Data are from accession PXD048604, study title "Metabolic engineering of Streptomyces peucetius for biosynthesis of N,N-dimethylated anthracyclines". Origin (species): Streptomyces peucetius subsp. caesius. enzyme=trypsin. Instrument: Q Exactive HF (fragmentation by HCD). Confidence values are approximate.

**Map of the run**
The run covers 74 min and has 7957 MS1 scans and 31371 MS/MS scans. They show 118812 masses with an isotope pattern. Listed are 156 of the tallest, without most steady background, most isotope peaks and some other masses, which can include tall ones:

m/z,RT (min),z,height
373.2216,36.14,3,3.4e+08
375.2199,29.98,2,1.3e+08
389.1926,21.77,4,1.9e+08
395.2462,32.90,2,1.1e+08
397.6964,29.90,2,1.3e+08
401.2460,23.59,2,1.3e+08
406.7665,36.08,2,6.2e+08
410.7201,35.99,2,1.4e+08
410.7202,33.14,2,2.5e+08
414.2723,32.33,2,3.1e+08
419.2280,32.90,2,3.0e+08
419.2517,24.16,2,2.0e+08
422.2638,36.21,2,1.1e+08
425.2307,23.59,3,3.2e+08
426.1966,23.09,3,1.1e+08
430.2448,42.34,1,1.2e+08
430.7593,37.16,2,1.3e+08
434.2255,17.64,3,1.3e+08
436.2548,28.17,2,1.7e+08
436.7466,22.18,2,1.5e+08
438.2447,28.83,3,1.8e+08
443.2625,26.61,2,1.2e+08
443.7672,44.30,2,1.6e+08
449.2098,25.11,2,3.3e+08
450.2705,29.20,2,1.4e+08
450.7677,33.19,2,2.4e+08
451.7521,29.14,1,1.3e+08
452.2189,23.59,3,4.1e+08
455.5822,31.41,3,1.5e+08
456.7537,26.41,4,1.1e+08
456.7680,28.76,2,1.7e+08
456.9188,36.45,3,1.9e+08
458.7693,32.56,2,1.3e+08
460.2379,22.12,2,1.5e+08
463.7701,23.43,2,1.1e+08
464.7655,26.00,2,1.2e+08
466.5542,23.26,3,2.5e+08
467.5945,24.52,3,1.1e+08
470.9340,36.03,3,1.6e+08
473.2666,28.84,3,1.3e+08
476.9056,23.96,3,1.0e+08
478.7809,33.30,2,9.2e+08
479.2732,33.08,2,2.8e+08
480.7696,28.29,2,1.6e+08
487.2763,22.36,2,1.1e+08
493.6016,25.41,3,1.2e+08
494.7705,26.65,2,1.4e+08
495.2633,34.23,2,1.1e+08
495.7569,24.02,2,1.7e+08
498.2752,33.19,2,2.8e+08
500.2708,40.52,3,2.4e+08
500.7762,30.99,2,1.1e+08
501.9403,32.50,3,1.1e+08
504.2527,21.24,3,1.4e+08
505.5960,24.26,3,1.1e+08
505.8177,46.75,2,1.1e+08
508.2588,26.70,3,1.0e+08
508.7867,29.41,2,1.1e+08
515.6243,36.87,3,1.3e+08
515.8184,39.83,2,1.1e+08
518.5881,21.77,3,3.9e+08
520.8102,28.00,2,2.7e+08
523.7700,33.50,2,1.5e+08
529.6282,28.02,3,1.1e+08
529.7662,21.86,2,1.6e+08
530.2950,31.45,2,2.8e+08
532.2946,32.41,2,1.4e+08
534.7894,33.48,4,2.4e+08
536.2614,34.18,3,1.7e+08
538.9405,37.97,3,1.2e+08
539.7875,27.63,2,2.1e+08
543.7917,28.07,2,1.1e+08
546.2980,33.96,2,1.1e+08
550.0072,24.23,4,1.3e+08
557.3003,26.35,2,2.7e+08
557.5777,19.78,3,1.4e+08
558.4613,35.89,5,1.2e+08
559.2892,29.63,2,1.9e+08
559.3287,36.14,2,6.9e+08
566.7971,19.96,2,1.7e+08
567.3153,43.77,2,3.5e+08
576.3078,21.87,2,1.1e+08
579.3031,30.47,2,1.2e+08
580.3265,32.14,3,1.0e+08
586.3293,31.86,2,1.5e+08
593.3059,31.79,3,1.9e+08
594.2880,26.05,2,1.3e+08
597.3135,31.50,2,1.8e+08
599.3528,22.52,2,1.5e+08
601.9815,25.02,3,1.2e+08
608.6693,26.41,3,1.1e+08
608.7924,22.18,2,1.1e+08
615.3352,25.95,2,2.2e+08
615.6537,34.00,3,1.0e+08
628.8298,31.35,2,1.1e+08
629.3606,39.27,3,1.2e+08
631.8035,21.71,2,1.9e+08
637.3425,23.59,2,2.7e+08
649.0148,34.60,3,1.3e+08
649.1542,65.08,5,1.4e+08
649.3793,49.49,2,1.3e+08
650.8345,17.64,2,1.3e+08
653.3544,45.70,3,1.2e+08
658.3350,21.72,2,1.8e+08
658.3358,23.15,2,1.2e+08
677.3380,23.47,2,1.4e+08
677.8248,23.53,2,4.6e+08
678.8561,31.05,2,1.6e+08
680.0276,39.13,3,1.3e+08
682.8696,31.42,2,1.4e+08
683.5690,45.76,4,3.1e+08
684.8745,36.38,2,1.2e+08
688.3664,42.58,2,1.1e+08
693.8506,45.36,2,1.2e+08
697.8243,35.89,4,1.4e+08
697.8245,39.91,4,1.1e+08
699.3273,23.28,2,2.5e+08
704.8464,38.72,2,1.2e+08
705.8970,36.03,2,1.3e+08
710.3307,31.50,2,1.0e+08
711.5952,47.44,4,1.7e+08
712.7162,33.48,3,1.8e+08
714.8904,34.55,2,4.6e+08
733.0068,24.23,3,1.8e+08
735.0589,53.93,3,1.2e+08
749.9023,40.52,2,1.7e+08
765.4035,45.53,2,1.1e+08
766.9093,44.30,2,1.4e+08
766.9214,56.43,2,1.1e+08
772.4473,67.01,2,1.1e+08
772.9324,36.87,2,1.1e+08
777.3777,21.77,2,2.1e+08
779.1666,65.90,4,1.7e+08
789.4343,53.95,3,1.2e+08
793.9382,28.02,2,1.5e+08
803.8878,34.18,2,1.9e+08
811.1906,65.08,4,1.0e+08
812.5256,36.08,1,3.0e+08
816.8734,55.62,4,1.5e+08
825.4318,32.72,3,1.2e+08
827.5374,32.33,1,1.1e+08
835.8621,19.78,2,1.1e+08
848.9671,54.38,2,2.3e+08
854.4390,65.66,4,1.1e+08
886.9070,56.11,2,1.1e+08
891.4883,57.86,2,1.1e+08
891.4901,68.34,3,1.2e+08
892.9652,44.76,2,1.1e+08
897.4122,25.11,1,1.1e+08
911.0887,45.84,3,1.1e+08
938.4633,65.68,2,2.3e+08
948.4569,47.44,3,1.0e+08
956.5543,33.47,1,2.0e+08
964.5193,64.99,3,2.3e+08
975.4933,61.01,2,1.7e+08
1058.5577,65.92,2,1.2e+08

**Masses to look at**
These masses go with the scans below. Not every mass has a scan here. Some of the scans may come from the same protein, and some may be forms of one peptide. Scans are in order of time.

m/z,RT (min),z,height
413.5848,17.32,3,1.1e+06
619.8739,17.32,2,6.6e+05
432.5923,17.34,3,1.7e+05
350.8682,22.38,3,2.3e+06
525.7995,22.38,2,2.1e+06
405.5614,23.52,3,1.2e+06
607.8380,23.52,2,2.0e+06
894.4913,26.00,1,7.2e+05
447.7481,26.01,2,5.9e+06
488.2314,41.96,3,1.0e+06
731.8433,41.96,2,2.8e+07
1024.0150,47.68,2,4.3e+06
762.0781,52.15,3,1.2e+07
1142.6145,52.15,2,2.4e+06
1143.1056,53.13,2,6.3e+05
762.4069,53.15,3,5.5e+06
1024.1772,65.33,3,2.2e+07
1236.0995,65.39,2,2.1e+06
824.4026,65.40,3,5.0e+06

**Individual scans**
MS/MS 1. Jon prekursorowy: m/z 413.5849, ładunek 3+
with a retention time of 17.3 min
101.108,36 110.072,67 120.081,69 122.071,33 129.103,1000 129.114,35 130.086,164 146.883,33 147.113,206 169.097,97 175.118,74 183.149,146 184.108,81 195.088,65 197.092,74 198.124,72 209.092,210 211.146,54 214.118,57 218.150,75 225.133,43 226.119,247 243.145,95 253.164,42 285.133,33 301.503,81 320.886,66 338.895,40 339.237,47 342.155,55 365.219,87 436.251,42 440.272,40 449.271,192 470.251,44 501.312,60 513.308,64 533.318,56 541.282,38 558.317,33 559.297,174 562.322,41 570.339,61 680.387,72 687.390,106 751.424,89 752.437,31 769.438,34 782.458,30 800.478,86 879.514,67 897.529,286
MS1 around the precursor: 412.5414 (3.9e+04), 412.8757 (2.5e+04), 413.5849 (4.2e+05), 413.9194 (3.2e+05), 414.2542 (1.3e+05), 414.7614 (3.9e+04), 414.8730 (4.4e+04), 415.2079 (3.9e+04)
Matched peaks: {"147.113": "y1", "218.150": "y2", "365.219": "y3", "559.297": "y5", "687.390": "y6", "800.478": "y7", "897.529": "y8", "449.271": "y8^2", "570.339": "y10^2", "214.118": "b2", "129.103": "y1-18", "130.086": "y1-17", "197.092": "b2-17", "339.237": "int. KPL", "342.155": "int. GHF", "470.251": "int. KGHF", "533.318": "int. PLKGH", "680.387": "int. PLKGHF", "101.108": "imm K", "110.072": "imm H", "120.081": "imm F"}
Ranked matches:
1) VNKPLKGHFAK (99%)

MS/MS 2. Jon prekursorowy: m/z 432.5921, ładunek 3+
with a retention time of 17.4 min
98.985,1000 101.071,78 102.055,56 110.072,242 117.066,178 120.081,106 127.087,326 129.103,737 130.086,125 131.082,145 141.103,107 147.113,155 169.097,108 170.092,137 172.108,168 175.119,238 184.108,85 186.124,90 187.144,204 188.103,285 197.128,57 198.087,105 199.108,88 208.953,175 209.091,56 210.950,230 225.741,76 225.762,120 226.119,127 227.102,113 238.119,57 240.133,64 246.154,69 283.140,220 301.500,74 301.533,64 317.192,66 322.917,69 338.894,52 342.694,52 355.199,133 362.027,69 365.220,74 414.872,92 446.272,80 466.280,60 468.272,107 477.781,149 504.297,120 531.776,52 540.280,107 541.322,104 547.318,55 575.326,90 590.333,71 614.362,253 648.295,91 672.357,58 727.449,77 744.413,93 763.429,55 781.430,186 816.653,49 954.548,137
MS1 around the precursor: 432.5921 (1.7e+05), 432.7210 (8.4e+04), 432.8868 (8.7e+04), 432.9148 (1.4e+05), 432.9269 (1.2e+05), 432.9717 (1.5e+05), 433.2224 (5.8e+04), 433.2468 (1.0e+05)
Matched peaks: {"147.113": "y1", "365.220": "y3", "744.413": "y6", "954.548": "y8", "477.781": "y8^2", "466.280": "b8^2", "575.326": "b10^2", "129.103": "y1-18", "130.086": "y1-17", "590.333": "y10-17^2", "186.124": "a2", "110.072": "imm H", "120.081": "imm F"}
Ranked matches:
1) VNKPLK(+57.02)GHFAK (20%)
2) VNKPLKGH(+57.02)FAK (15%)
3) something else (65%)

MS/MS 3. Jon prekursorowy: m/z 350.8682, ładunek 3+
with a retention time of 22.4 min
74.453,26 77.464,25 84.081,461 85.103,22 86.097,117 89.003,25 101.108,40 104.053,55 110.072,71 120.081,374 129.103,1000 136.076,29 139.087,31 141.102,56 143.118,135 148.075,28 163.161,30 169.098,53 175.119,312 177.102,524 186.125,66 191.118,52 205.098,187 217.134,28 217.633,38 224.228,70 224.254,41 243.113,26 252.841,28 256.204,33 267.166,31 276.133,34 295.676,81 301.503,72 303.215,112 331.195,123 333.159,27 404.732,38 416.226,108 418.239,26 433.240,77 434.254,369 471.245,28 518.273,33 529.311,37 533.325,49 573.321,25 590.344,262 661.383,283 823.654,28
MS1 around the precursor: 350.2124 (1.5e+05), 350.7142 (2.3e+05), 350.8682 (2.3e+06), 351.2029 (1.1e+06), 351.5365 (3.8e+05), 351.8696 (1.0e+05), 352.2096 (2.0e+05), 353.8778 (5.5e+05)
Matched peaks: {"175.119": "y1", "303.215": "y2", "434.254": "y3", "217.633": "y3^2", "533.325": "y4", "267.166": "y4^2", "590.344": "y5", "295.676": "y5^2", "661.383": "y6", "331.195": "y6^2", "404.732": "y7^2", "433.240": "y8^2", "186.125": "b2", "518.273": "b6", "573.321": "y5-17", "169.098": "b2-17", "177.102": "int. GF-28", "205.098": "int. GF", "276.133": "int. GFA", "333.159": "int. GFAG", "84.081": "imm K-17", "101.108": "imm K", "104.053": "imm M", "120.081": "imm F"}
Ranked matches:
1) GKGFAGVMKR (99%)

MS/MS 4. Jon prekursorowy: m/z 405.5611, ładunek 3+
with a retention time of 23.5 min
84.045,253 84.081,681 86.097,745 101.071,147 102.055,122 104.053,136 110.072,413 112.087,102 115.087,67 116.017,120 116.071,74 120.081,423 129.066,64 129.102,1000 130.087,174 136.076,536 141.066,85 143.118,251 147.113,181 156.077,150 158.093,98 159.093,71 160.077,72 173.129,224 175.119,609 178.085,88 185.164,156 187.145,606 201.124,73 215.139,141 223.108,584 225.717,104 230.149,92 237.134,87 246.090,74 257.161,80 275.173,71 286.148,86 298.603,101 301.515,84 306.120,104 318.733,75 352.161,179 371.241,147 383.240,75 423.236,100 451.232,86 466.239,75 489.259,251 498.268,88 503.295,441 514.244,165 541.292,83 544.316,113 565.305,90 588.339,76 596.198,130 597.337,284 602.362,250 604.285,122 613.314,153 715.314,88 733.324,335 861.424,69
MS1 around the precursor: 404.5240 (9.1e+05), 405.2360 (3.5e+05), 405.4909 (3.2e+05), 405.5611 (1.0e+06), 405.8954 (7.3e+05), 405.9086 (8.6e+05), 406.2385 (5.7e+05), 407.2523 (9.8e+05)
Matched peaks: {"175.119": "y1", "503.295": "y4", "602.362": "y5", "257.161": "b3", "514.244": "b5", "613.314": "b6", "158.093": "y1-17", "84.045": "imm Q-17", "84.081": "imm K-17", "101.071": "imm Q", "112.087": "imm R-17"}
Ranked matches:
1) KAGPC(+57.02)VVTQVR (85%)
2) something else (15%)

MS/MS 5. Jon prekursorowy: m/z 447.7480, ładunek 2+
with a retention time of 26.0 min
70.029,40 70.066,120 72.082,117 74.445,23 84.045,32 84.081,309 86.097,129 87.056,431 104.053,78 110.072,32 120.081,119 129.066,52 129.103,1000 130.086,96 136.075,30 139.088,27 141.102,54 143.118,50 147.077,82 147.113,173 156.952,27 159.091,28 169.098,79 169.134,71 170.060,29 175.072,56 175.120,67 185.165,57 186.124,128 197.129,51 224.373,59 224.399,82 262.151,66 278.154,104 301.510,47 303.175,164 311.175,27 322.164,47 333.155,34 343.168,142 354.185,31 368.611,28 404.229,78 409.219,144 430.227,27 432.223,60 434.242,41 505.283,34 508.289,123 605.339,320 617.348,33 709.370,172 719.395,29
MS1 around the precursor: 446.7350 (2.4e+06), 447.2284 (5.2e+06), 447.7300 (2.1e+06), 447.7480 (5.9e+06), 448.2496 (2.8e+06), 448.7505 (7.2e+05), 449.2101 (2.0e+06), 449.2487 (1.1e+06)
Against scan 3, the neutral mass is about 156.10 Da lighter. Recurring here: that scan's b2. Shifted by that mass: scan 3's y2 to 147.113 (y1 here), y3 to 278.154 (y2 here), y5 to 434.242 (y4 here), y6 to 505.283 (y5 here).
Matched peaks: {"147.113": "y1", "278.154": "y2", "434.242": "y4", "505.283": "y5", "709.370": "y7", "186.124": "b2", "617.348": "b7", "129.103": "y1-18", "130.086": "y1-17", "169.098": "b2-17", "333.155": "int. GFAG", "404.229": "int. KGFA", "72.082": "imm V", "84.081": "imm K-17", "104.053": "imm M", "120.081": "imm F"}
Ranked matches:
1) GKGFAGVMK (99%)

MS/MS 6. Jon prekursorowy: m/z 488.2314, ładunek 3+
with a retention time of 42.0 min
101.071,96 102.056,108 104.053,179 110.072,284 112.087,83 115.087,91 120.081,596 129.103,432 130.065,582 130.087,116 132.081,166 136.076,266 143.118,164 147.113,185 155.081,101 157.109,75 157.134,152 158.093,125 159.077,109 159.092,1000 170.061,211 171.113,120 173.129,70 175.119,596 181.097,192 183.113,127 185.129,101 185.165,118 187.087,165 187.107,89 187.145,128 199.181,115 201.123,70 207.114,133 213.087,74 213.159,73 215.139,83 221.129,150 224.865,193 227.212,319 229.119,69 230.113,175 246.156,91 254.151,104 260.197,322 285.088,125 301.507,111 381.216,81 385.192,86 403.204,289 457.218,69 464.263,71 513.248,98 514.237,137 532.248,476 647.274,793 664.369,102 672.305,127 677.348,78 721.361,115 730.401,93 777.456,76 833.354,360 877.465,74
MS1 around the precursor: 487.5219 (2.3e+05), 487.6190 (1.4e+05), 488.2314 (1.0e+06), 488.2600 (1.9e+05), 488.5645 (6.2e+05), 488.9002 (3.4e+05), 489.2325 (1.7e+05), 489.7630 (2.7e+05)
Matched peaks: {"175.119": "y1", "532.248": "y4", "647.274": "y5", "833.354": "y6", "171.113": "b2", "403.204": "b4", "157.109": "y1-18", "158.093": "y1-17", "385.192": "b4-18", "513.248": "b5-18", "514.237": "b5-17", "143.118": "a2", "101.071": "imm Q", "102.056": "imm E", "104.053": "imm M", "112.087": "imm R-17", "159.092": "imm W"}
Ranked matches:
1) LGMTQVWDENNR (99%)

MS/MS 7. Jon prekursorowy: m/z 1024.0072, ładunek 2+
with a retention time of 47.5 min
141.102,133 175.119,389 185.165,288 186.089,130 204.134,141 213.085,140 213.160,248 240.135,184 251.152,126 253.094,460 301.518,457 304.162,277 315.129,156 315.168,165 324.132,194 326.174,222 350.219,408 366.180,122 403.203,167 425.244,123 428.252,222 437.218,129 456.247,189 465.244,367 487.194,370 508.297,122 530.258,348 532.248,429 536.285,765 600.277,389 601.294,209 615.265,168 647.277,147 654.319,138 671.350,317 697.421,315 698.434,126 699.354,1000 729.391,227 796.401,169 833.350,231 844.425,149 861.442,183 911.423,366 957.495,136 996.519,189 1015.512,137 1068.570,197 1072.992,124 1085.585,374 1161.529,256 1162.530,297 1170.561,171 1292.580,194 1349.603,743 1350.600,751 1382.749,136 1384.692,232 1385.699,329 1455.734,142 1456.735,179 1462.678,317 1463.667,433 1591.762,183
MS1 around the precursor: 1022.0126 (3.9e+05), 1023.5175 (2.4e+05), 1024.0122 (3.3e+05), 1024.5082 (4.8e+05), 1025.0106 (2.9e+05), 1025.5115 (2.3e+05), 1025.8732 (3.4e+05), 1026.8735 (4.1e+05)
Matched peaks: {"175.119": "y1", "403.203": "y3", "532.248": "y4", "647.277": "y5", "833.350": "y6", "1161.529": "y9", "1292.580": "y10", "1349.603": "y11", "1462.678": "y12", "456.247": "b5", "697.421": "b7", "428.252": "a5", "1162.530": "y9 13C", "1350.600": "y11 13C"}
Ranked matches:
1) GVLGEKLGMTQVWDENNR at M+1 (99%)

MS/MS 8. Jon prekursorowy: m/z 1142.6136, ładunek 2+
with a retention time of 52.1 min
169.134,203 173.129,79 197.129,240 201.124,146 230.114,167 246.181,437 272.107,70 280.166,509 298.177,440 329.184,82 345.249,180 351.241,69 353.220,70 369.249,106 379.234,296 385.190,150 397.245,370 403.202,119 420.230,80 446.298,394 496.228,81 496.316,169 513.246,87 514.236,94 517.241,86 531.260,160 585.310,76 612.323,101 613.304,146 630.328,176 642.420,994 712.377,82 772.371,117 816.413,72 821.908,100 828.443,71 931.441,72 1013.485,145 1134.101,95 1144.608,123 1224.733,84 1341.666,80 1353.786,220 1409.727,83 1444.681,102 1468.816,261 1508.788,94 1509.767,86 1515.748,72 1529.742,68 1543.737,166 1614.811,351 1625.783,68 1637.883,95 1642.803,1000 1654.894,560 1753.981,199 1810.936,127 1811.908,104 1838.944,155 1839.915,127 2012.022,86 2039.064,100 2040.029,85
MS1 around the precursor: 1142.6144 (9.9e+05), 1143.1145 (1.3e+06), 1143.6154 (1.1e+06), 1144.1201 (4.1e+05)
Compared with scan 6, the neutral mass is about 821.54 Da heavier. Shared peaks include scan 6's b4. Moved by the same mass: scan 6's y4 to 1353.786 (y12 here), y5 to 1468.816 (y13 here), y6 to 1654.894 (y14 here).
Matched peaks: {"246.181": "y2", "345.249": "y3", "446.298": "y4", "642.420": "y6", "1224.733": "y11", "1353.786": "y12", "1468.816": "y13", "1654.894": "y14", "403.202": "b4", "531.260": "b5", "630.328": "b6", "816.413": "b7", "931.441": "b8", "1444.681": "b12", "1543.737": "b13", "772.371": "b13^2", "1642.803": "b14", "821.908": "b14^2", "1838.944": "b16", "1637.883": "y14-17", "385.190": "b4-18", "513.246": "b5-18", "514.236": "b5-17", "612.323": "b6-18", "613.304": "b6-17", "1625.783": "b14-17", "1515.748": "a13", "1614.811": "a14", "1810.936": "a16", "1134.101": "p-17^2", "169.134": "int. VP-28", "173.129": "int. VT-28", "197.129": "int. VP", "201.124": "int. VT", "230.114": "int. TQ", "280.166": "int. PVT-18", "298.177": "int. PVT", "329.184": "int. TQV", "397.245": "int. VPVT", "496.316": "int. PVTVV"}
Ranked matches:
1) LGMTQVWDENNRVVPVTVVK (99%)

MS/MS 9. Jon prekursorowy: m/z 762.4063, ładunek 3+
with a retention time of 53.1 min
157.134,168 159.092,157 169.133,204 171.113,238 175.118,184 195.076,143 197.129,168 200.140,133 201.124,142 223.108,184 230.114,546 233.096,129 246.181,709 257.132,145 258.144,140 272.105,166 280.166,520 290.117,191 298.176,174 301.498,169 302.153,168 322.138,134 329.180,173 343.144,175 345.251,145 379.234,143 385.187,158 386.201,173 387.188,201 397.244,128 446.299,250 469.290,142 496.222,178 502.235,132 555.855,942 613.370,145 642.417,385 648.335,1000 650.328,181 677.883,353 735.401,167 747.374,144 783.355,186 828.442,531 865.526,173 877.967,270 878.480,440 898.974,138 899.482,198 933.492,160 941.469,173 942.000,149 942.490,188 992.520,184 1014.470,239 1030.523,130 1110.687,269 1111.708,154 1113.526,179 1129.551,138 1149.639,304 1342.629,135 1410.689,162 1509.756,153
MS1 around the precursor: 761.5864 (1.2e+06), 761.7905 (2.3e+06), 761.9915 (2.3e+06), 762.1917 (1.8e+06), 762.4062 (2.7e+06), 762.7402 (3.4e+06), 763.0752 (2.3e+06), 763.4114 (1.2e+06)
Against scan 8, the neutral mass is about 0.98 Da heavier. Recurring here: scan 8's y2, y3, y4 and y6.
Matched peaks: {"246.181": "y2", "345.251": "y3", "446.299": "y4", "642.417": "y6", "1110.687": "y10", "555.855": "y10^2", "613.370": "y11^2", "677.883": "y12^2", "735.401": "y13^2", "828.442": "y14^2", "877.967": "y15^2", "942.000": "y16^2", "992.520": "y17^2", "171.113": "b2", "302.153": "b3", "933.492": "y16-17^2", "385.187": "b4-18", "272.105": "int. GMT-18", "280.166": "int. PVT-18", "290.117": "int. GMT", "298.176": "int. PVT", "329.180": "int. TQV", "397.244": "int. VPVT", "469.290": "int. NRVV", "159.092": "imm W"}
Ranked matches:
1) LGMTQVWDEN(+0.98)NRVVPVTVVK (95%)

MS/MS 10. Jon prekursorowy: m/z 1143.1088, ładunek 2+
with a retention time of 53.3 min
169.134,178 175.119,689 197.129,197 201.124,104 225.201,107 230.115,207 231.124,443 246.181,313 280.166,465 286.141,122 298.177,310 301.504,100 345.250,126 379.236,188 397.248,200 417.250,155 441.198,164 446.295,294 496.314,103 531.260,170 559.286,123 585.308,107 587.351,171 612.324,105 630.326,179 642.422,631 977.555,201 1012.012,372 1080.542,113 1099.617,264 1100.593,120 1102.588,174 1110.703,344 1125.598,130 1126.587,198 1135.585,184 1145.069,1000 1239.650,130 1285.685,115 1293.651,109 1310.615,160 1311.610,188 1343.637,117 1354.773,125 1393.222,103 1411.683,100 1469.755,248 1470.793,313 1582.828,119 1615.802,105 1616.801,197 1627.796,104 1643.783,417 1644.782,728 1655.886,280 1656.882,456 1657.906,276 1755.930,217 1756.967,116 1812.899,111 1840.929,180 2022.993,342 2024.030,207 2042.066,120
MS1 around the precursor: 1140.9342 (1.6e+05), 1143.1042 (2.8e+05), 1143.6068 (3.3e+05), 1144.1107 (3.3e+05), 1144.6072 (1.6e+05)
The same neutral mass as scan 9, at another charge and at about the same time. The peaks in common include scan 9's y2, y3, y4, y6 and y10.
Matched peaks: {"246.181": "y2", "345.250": "y3", "446.295": "y4", "642.422": "y6", "1110.703": "y10", "1354.773": "y12", "1655.886": "y14", "531.260": "b5", "630.326": "b6", "1643.783": "b14", "612.324": "b6-18", "2022.993": "b18-17", "1012.012": "b18-17^2", "1615.802": "a14", "280.166": "int. PVT-18", "298.177": "int. PVT", "397.248": "int. VPVT", "496.314": "int. PVTVV", "1616.801": "a14 13C", "1644.782": "b14 13C", "1656.882": "y14 13C"}
Ranked matches:
1) LGMTQVWDEN(+0.98)NRVVPVTVVK (85%)
2) something else (15%)

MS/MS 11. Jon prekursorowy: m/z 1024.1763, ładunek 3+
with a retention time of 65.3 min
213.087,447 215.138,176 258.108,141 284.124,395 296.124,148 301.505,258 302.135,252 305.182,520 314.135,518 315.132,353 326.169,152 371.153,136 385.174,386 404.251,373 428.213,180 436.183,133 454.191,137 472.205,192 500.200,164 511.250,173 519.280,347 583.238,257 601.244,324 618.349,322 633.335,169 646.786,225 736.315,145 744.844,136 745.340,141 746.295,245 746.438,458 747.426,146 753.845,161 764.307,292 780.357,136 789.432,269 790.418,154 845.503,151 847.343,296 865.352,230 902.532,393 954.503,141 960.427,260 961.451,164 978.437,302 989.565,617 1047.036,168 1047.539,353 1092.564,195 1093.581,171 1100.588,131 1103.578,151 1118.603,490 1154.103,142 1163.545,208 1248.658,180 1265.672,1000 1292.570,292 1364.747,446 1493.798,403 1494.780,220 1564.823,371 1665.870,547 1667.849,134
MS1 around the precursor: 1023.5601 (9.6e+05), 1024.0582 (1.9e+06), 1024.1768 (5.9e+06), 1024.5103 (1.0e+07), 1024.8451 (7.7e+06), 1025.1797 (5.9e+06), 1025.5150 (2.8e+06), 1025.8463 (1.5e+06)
Matched peaks: {"305.182": "y3", "404.251": "y4", "519.280": "y5", "618.349": "y6", "746.438": "y7", "845.503": "y8", "902.532": "y9", "989.565": "y10", "1118.603": "y11", "1265.672": "y12", "633.335": "y12^2", "1364.747": "y13", "1493.798": "y14", "1564.823": "y15", "1665.870": "y16", "954.503": "y18^2", "1047.036": "y20^2", "1103.578": "y21^2", "1154.103": "y22^2", "314.135": "b3", "385.174": "b4", "472.205": "b5", "601.244": "b6", "764.307": "b7", "865.352": "b8", "978.437": "b9", "1163.545": "b11", "1292.570": "b12", "1100.588": "y11-18", "1248.658": "y12-17", "296.124": "b3-18", "454.191": "b5-18", "583.238": "b6-18", "746.295": "b7-18", "847.343": "b8-18", "960.427": "b9-18", "736.315": "a7", "213.087": "int. PD", "215.138": "int. TL", "258.108": "int. QE", "284.124": "int. PDA", "302.135": "int. TAE", "315.132": "int. GQE", "371.153": "int. PDAS", "428.213": "int. LGQE", "500.200": "int. PDASE", "1047.539": "y20^2 13C"}
Ranked matches:
1) TPDASEYTLGQEITAEVFESGVKVDVTGK (98%)

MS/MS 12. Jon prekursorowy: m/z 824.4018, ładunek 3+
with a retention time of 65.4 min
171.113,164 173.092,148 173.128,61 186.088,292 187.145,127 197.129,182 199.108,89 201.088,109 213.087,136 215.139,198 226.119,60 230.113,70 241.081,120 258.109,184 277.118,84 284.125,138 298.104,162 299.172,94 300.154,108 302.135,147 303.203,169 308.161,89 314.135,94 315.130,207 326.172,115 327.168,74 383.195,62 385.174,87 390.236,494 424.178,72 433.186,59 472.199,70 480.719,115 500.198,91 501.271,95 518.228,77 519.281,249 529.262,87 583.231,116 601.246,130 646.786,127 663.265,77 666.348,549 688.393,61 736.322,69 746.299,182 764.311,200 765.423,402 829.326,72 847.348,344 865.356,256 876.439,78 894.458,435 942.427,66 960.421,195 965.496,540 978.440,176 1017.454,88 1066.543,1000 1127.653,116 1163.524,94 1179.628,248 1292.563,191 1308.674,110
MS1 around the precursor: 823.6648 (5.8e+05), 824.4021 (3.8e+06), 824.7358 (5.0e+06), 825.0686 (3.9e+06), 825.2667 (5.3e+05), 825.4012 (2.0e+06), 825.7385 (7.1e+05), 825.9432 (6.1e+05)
Relative to scan 11, this peptide measures about 599.32 Da lighter. Shared peaks include that scan's b4, b5, b6, b7, b8, b9, b11 and b12. Shifted by that mass: that scan's y9 to 303.203 (y3 here), y10 to 390.236 (y4 here), y11 to 519.281 (y5 here), y12 to 666.348 (y6 here), y13 to 765.423 (y7 here).
Matched peaks: {"303.203": "y3", "390.236": "y4", "519.281": "y5", "666.348": "y6", "765.423": "y7", "894.458": "y8", "965.496": "y9", "1066.543": "y10", "1179.628": "y11", "1308.674": "y12", "199.108": "b2", "314.135": "b3", "385.174": "b4", "472.199": "b5", "601.246": "b6", "764.311": "b7", "865.356": "b8", "978.440": "b9", "1163.524": "b11", "1292.563": "b12", "501.271": "y5-18", "876.439": "y8-18", "583.231": "b6-18", "746.299": "b7-18", "847.348": "b8-18", "1017.454": "b10-18", "171.113": "a2", "173.092": "int. TA", "186.088": "int. GQ", "187.145": "int. TL-28", "197.129": "int. TL-18", "201.088": "int. AE", "213.087": "int. PD", "215.139": "int. TL", "230.113": "int. QE-28", "258.109": "int. QE", "277.118": "int. FE", "284.125": "int. PDA", "299.172": "int. LGQ", "300.154": "int. AEV", "302.135": "int. TAE", "315.130": "int. GQE", "500.198": "int. PDASE", "663.265": "int. PDASEY"}
Ranked matches:
1) TPDASEYTLGQEITAEVFESGVK (99%)

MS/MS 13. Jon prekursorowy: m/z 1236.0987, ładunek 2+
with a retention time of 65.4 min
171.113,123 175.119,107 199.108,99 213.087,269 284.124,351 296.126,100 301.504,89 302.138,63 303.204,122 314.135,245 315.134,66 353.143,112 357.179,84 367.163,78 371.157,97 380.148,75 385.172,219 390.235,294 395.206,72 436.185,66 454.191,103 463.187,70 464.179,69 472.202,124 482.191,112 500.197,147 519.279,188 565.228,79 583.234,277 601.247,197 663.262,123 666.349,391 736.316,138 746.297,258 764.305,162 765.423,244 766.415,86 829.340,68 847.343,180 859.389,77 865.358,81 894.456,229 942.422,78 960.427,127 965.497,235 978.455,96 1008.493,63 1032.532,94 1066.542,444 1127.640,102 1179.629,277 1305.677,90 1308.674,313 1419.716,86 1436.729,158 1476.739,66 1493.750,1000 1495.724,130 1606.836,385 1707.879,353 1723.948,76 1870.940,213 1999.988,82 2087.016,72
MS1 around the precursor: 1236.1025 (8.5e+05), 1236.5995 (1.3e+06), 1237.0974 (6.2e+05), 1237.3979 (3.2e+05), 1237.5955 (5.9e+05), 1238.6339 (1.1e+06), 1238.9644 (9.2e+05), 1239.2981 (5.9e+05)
Same neutral mass as scan 12, in a different charge state and at about the same time. Shared peaks include scan 12's y5, y6, y7, y8, y9, y10, y11 and y12.
Matched peaks: {"303.204": "y3", "390.235": "y4", "519.279": "y5", "666.349": "y6", "765.423": "y7", "894.456": "y8", "965.497": "y9", "1066.542": "y10", "1179.629": "y11", "1308.674": "y12", "1436.729": "y13", "1493.750": "y14", "1606.836": "y15", "1707.879": "y16", "1870.940": "y17", "1999.988": "y18", "2087.016": "y19", "199.108": "b2", "314.135": "b3", "385.172": "b4", "472.202": "b5", "601.247": "b6", "764.305": "b7", "865.358": "b8", "978.455": "b9", "1419.716": "y13-17", "1476.739": "y14-17", "296.126": "b3-18", "367.163": "b4-18", "454.191": "b5-18", "583.234": "b6-18", "746.297": "b7-18", "847.343": "b8-18", "960.427": "b9-18", "171.113": "a2", "357.179": "a4", "736.316": "a7", "213.087": "int. PD", "284.124": "int. PDA", "371.157": "int. PDAS", "380.148": "int. SEY", "500.197": "int. PDASE", "663.262": "int. PDASEY"}
Ranked matches:
1) TPDASEYTLGQEITAEVFESGVK (99%)

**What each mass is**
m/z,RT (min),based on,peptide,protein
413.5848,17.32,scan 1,VNKPLKGHFAK,rplC
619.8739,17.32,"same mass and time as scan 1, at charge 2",VNKPLKGHFAK,rplC
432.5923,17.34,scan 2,VNKPLK(+57.02)GHFAK (only a guess),"rplC, if the peptide is right"
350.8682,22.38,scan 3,GKGFAGVMKR,rplC
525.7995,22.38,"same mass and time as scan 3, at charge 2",GKGFAGVMKR,rplC
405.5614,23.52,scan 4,KAGPC(+57.02)VVTQVR,rplC
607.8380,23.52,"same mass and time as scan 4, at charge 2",KAGPC(+57.02)VVTQVR,rplC
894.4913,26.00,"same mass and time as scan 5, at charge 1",GKGFAGVMK,rplC
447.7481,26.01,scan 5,GKGFAGVMK,rplC
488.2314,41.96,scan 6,LGMTQVWDENNR,rplC
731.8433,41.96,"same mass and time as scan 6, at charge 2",LGMTQVWDENNR,rplC
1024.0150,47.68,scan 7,GVLGEKLGMTQVWDENNR at M+1,rplC
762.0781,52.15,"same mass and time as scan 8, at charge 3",LGMTQVWDENNRVVPVTVVK,rplC
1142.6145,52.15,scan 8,LGMTQVWDENNRVVPVTVVK,rplC
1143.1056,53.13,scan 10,LGMTQVWDEN(+0.98)NRVVPVTVVK,rplC
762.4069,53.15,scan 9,LGMTQVWDEN(+0.98)NRVVPVTVVK,rplC
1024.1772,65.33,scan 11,TPDASEYTLGQEITAEVFESGVKVDVTGK,rplC
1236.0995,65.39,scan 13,TPDASEYTLGQEITAEVFESGVK,rplC
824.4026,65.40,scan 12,TPDASEYTLGQEITAEVFESGVK,rplC

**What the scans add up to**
- Scans 1, 3, 4, 5, 6, 7, 8, 9, 10, 11, 12 and 13: 9 peptides of Large ribosomal subunit protein uL3 (rplC, A0ABY6IA71). These scans cover residues 7-42, 64-74, 88-116 and 119-128 of its 214 residues. Scan 2 may belong here too.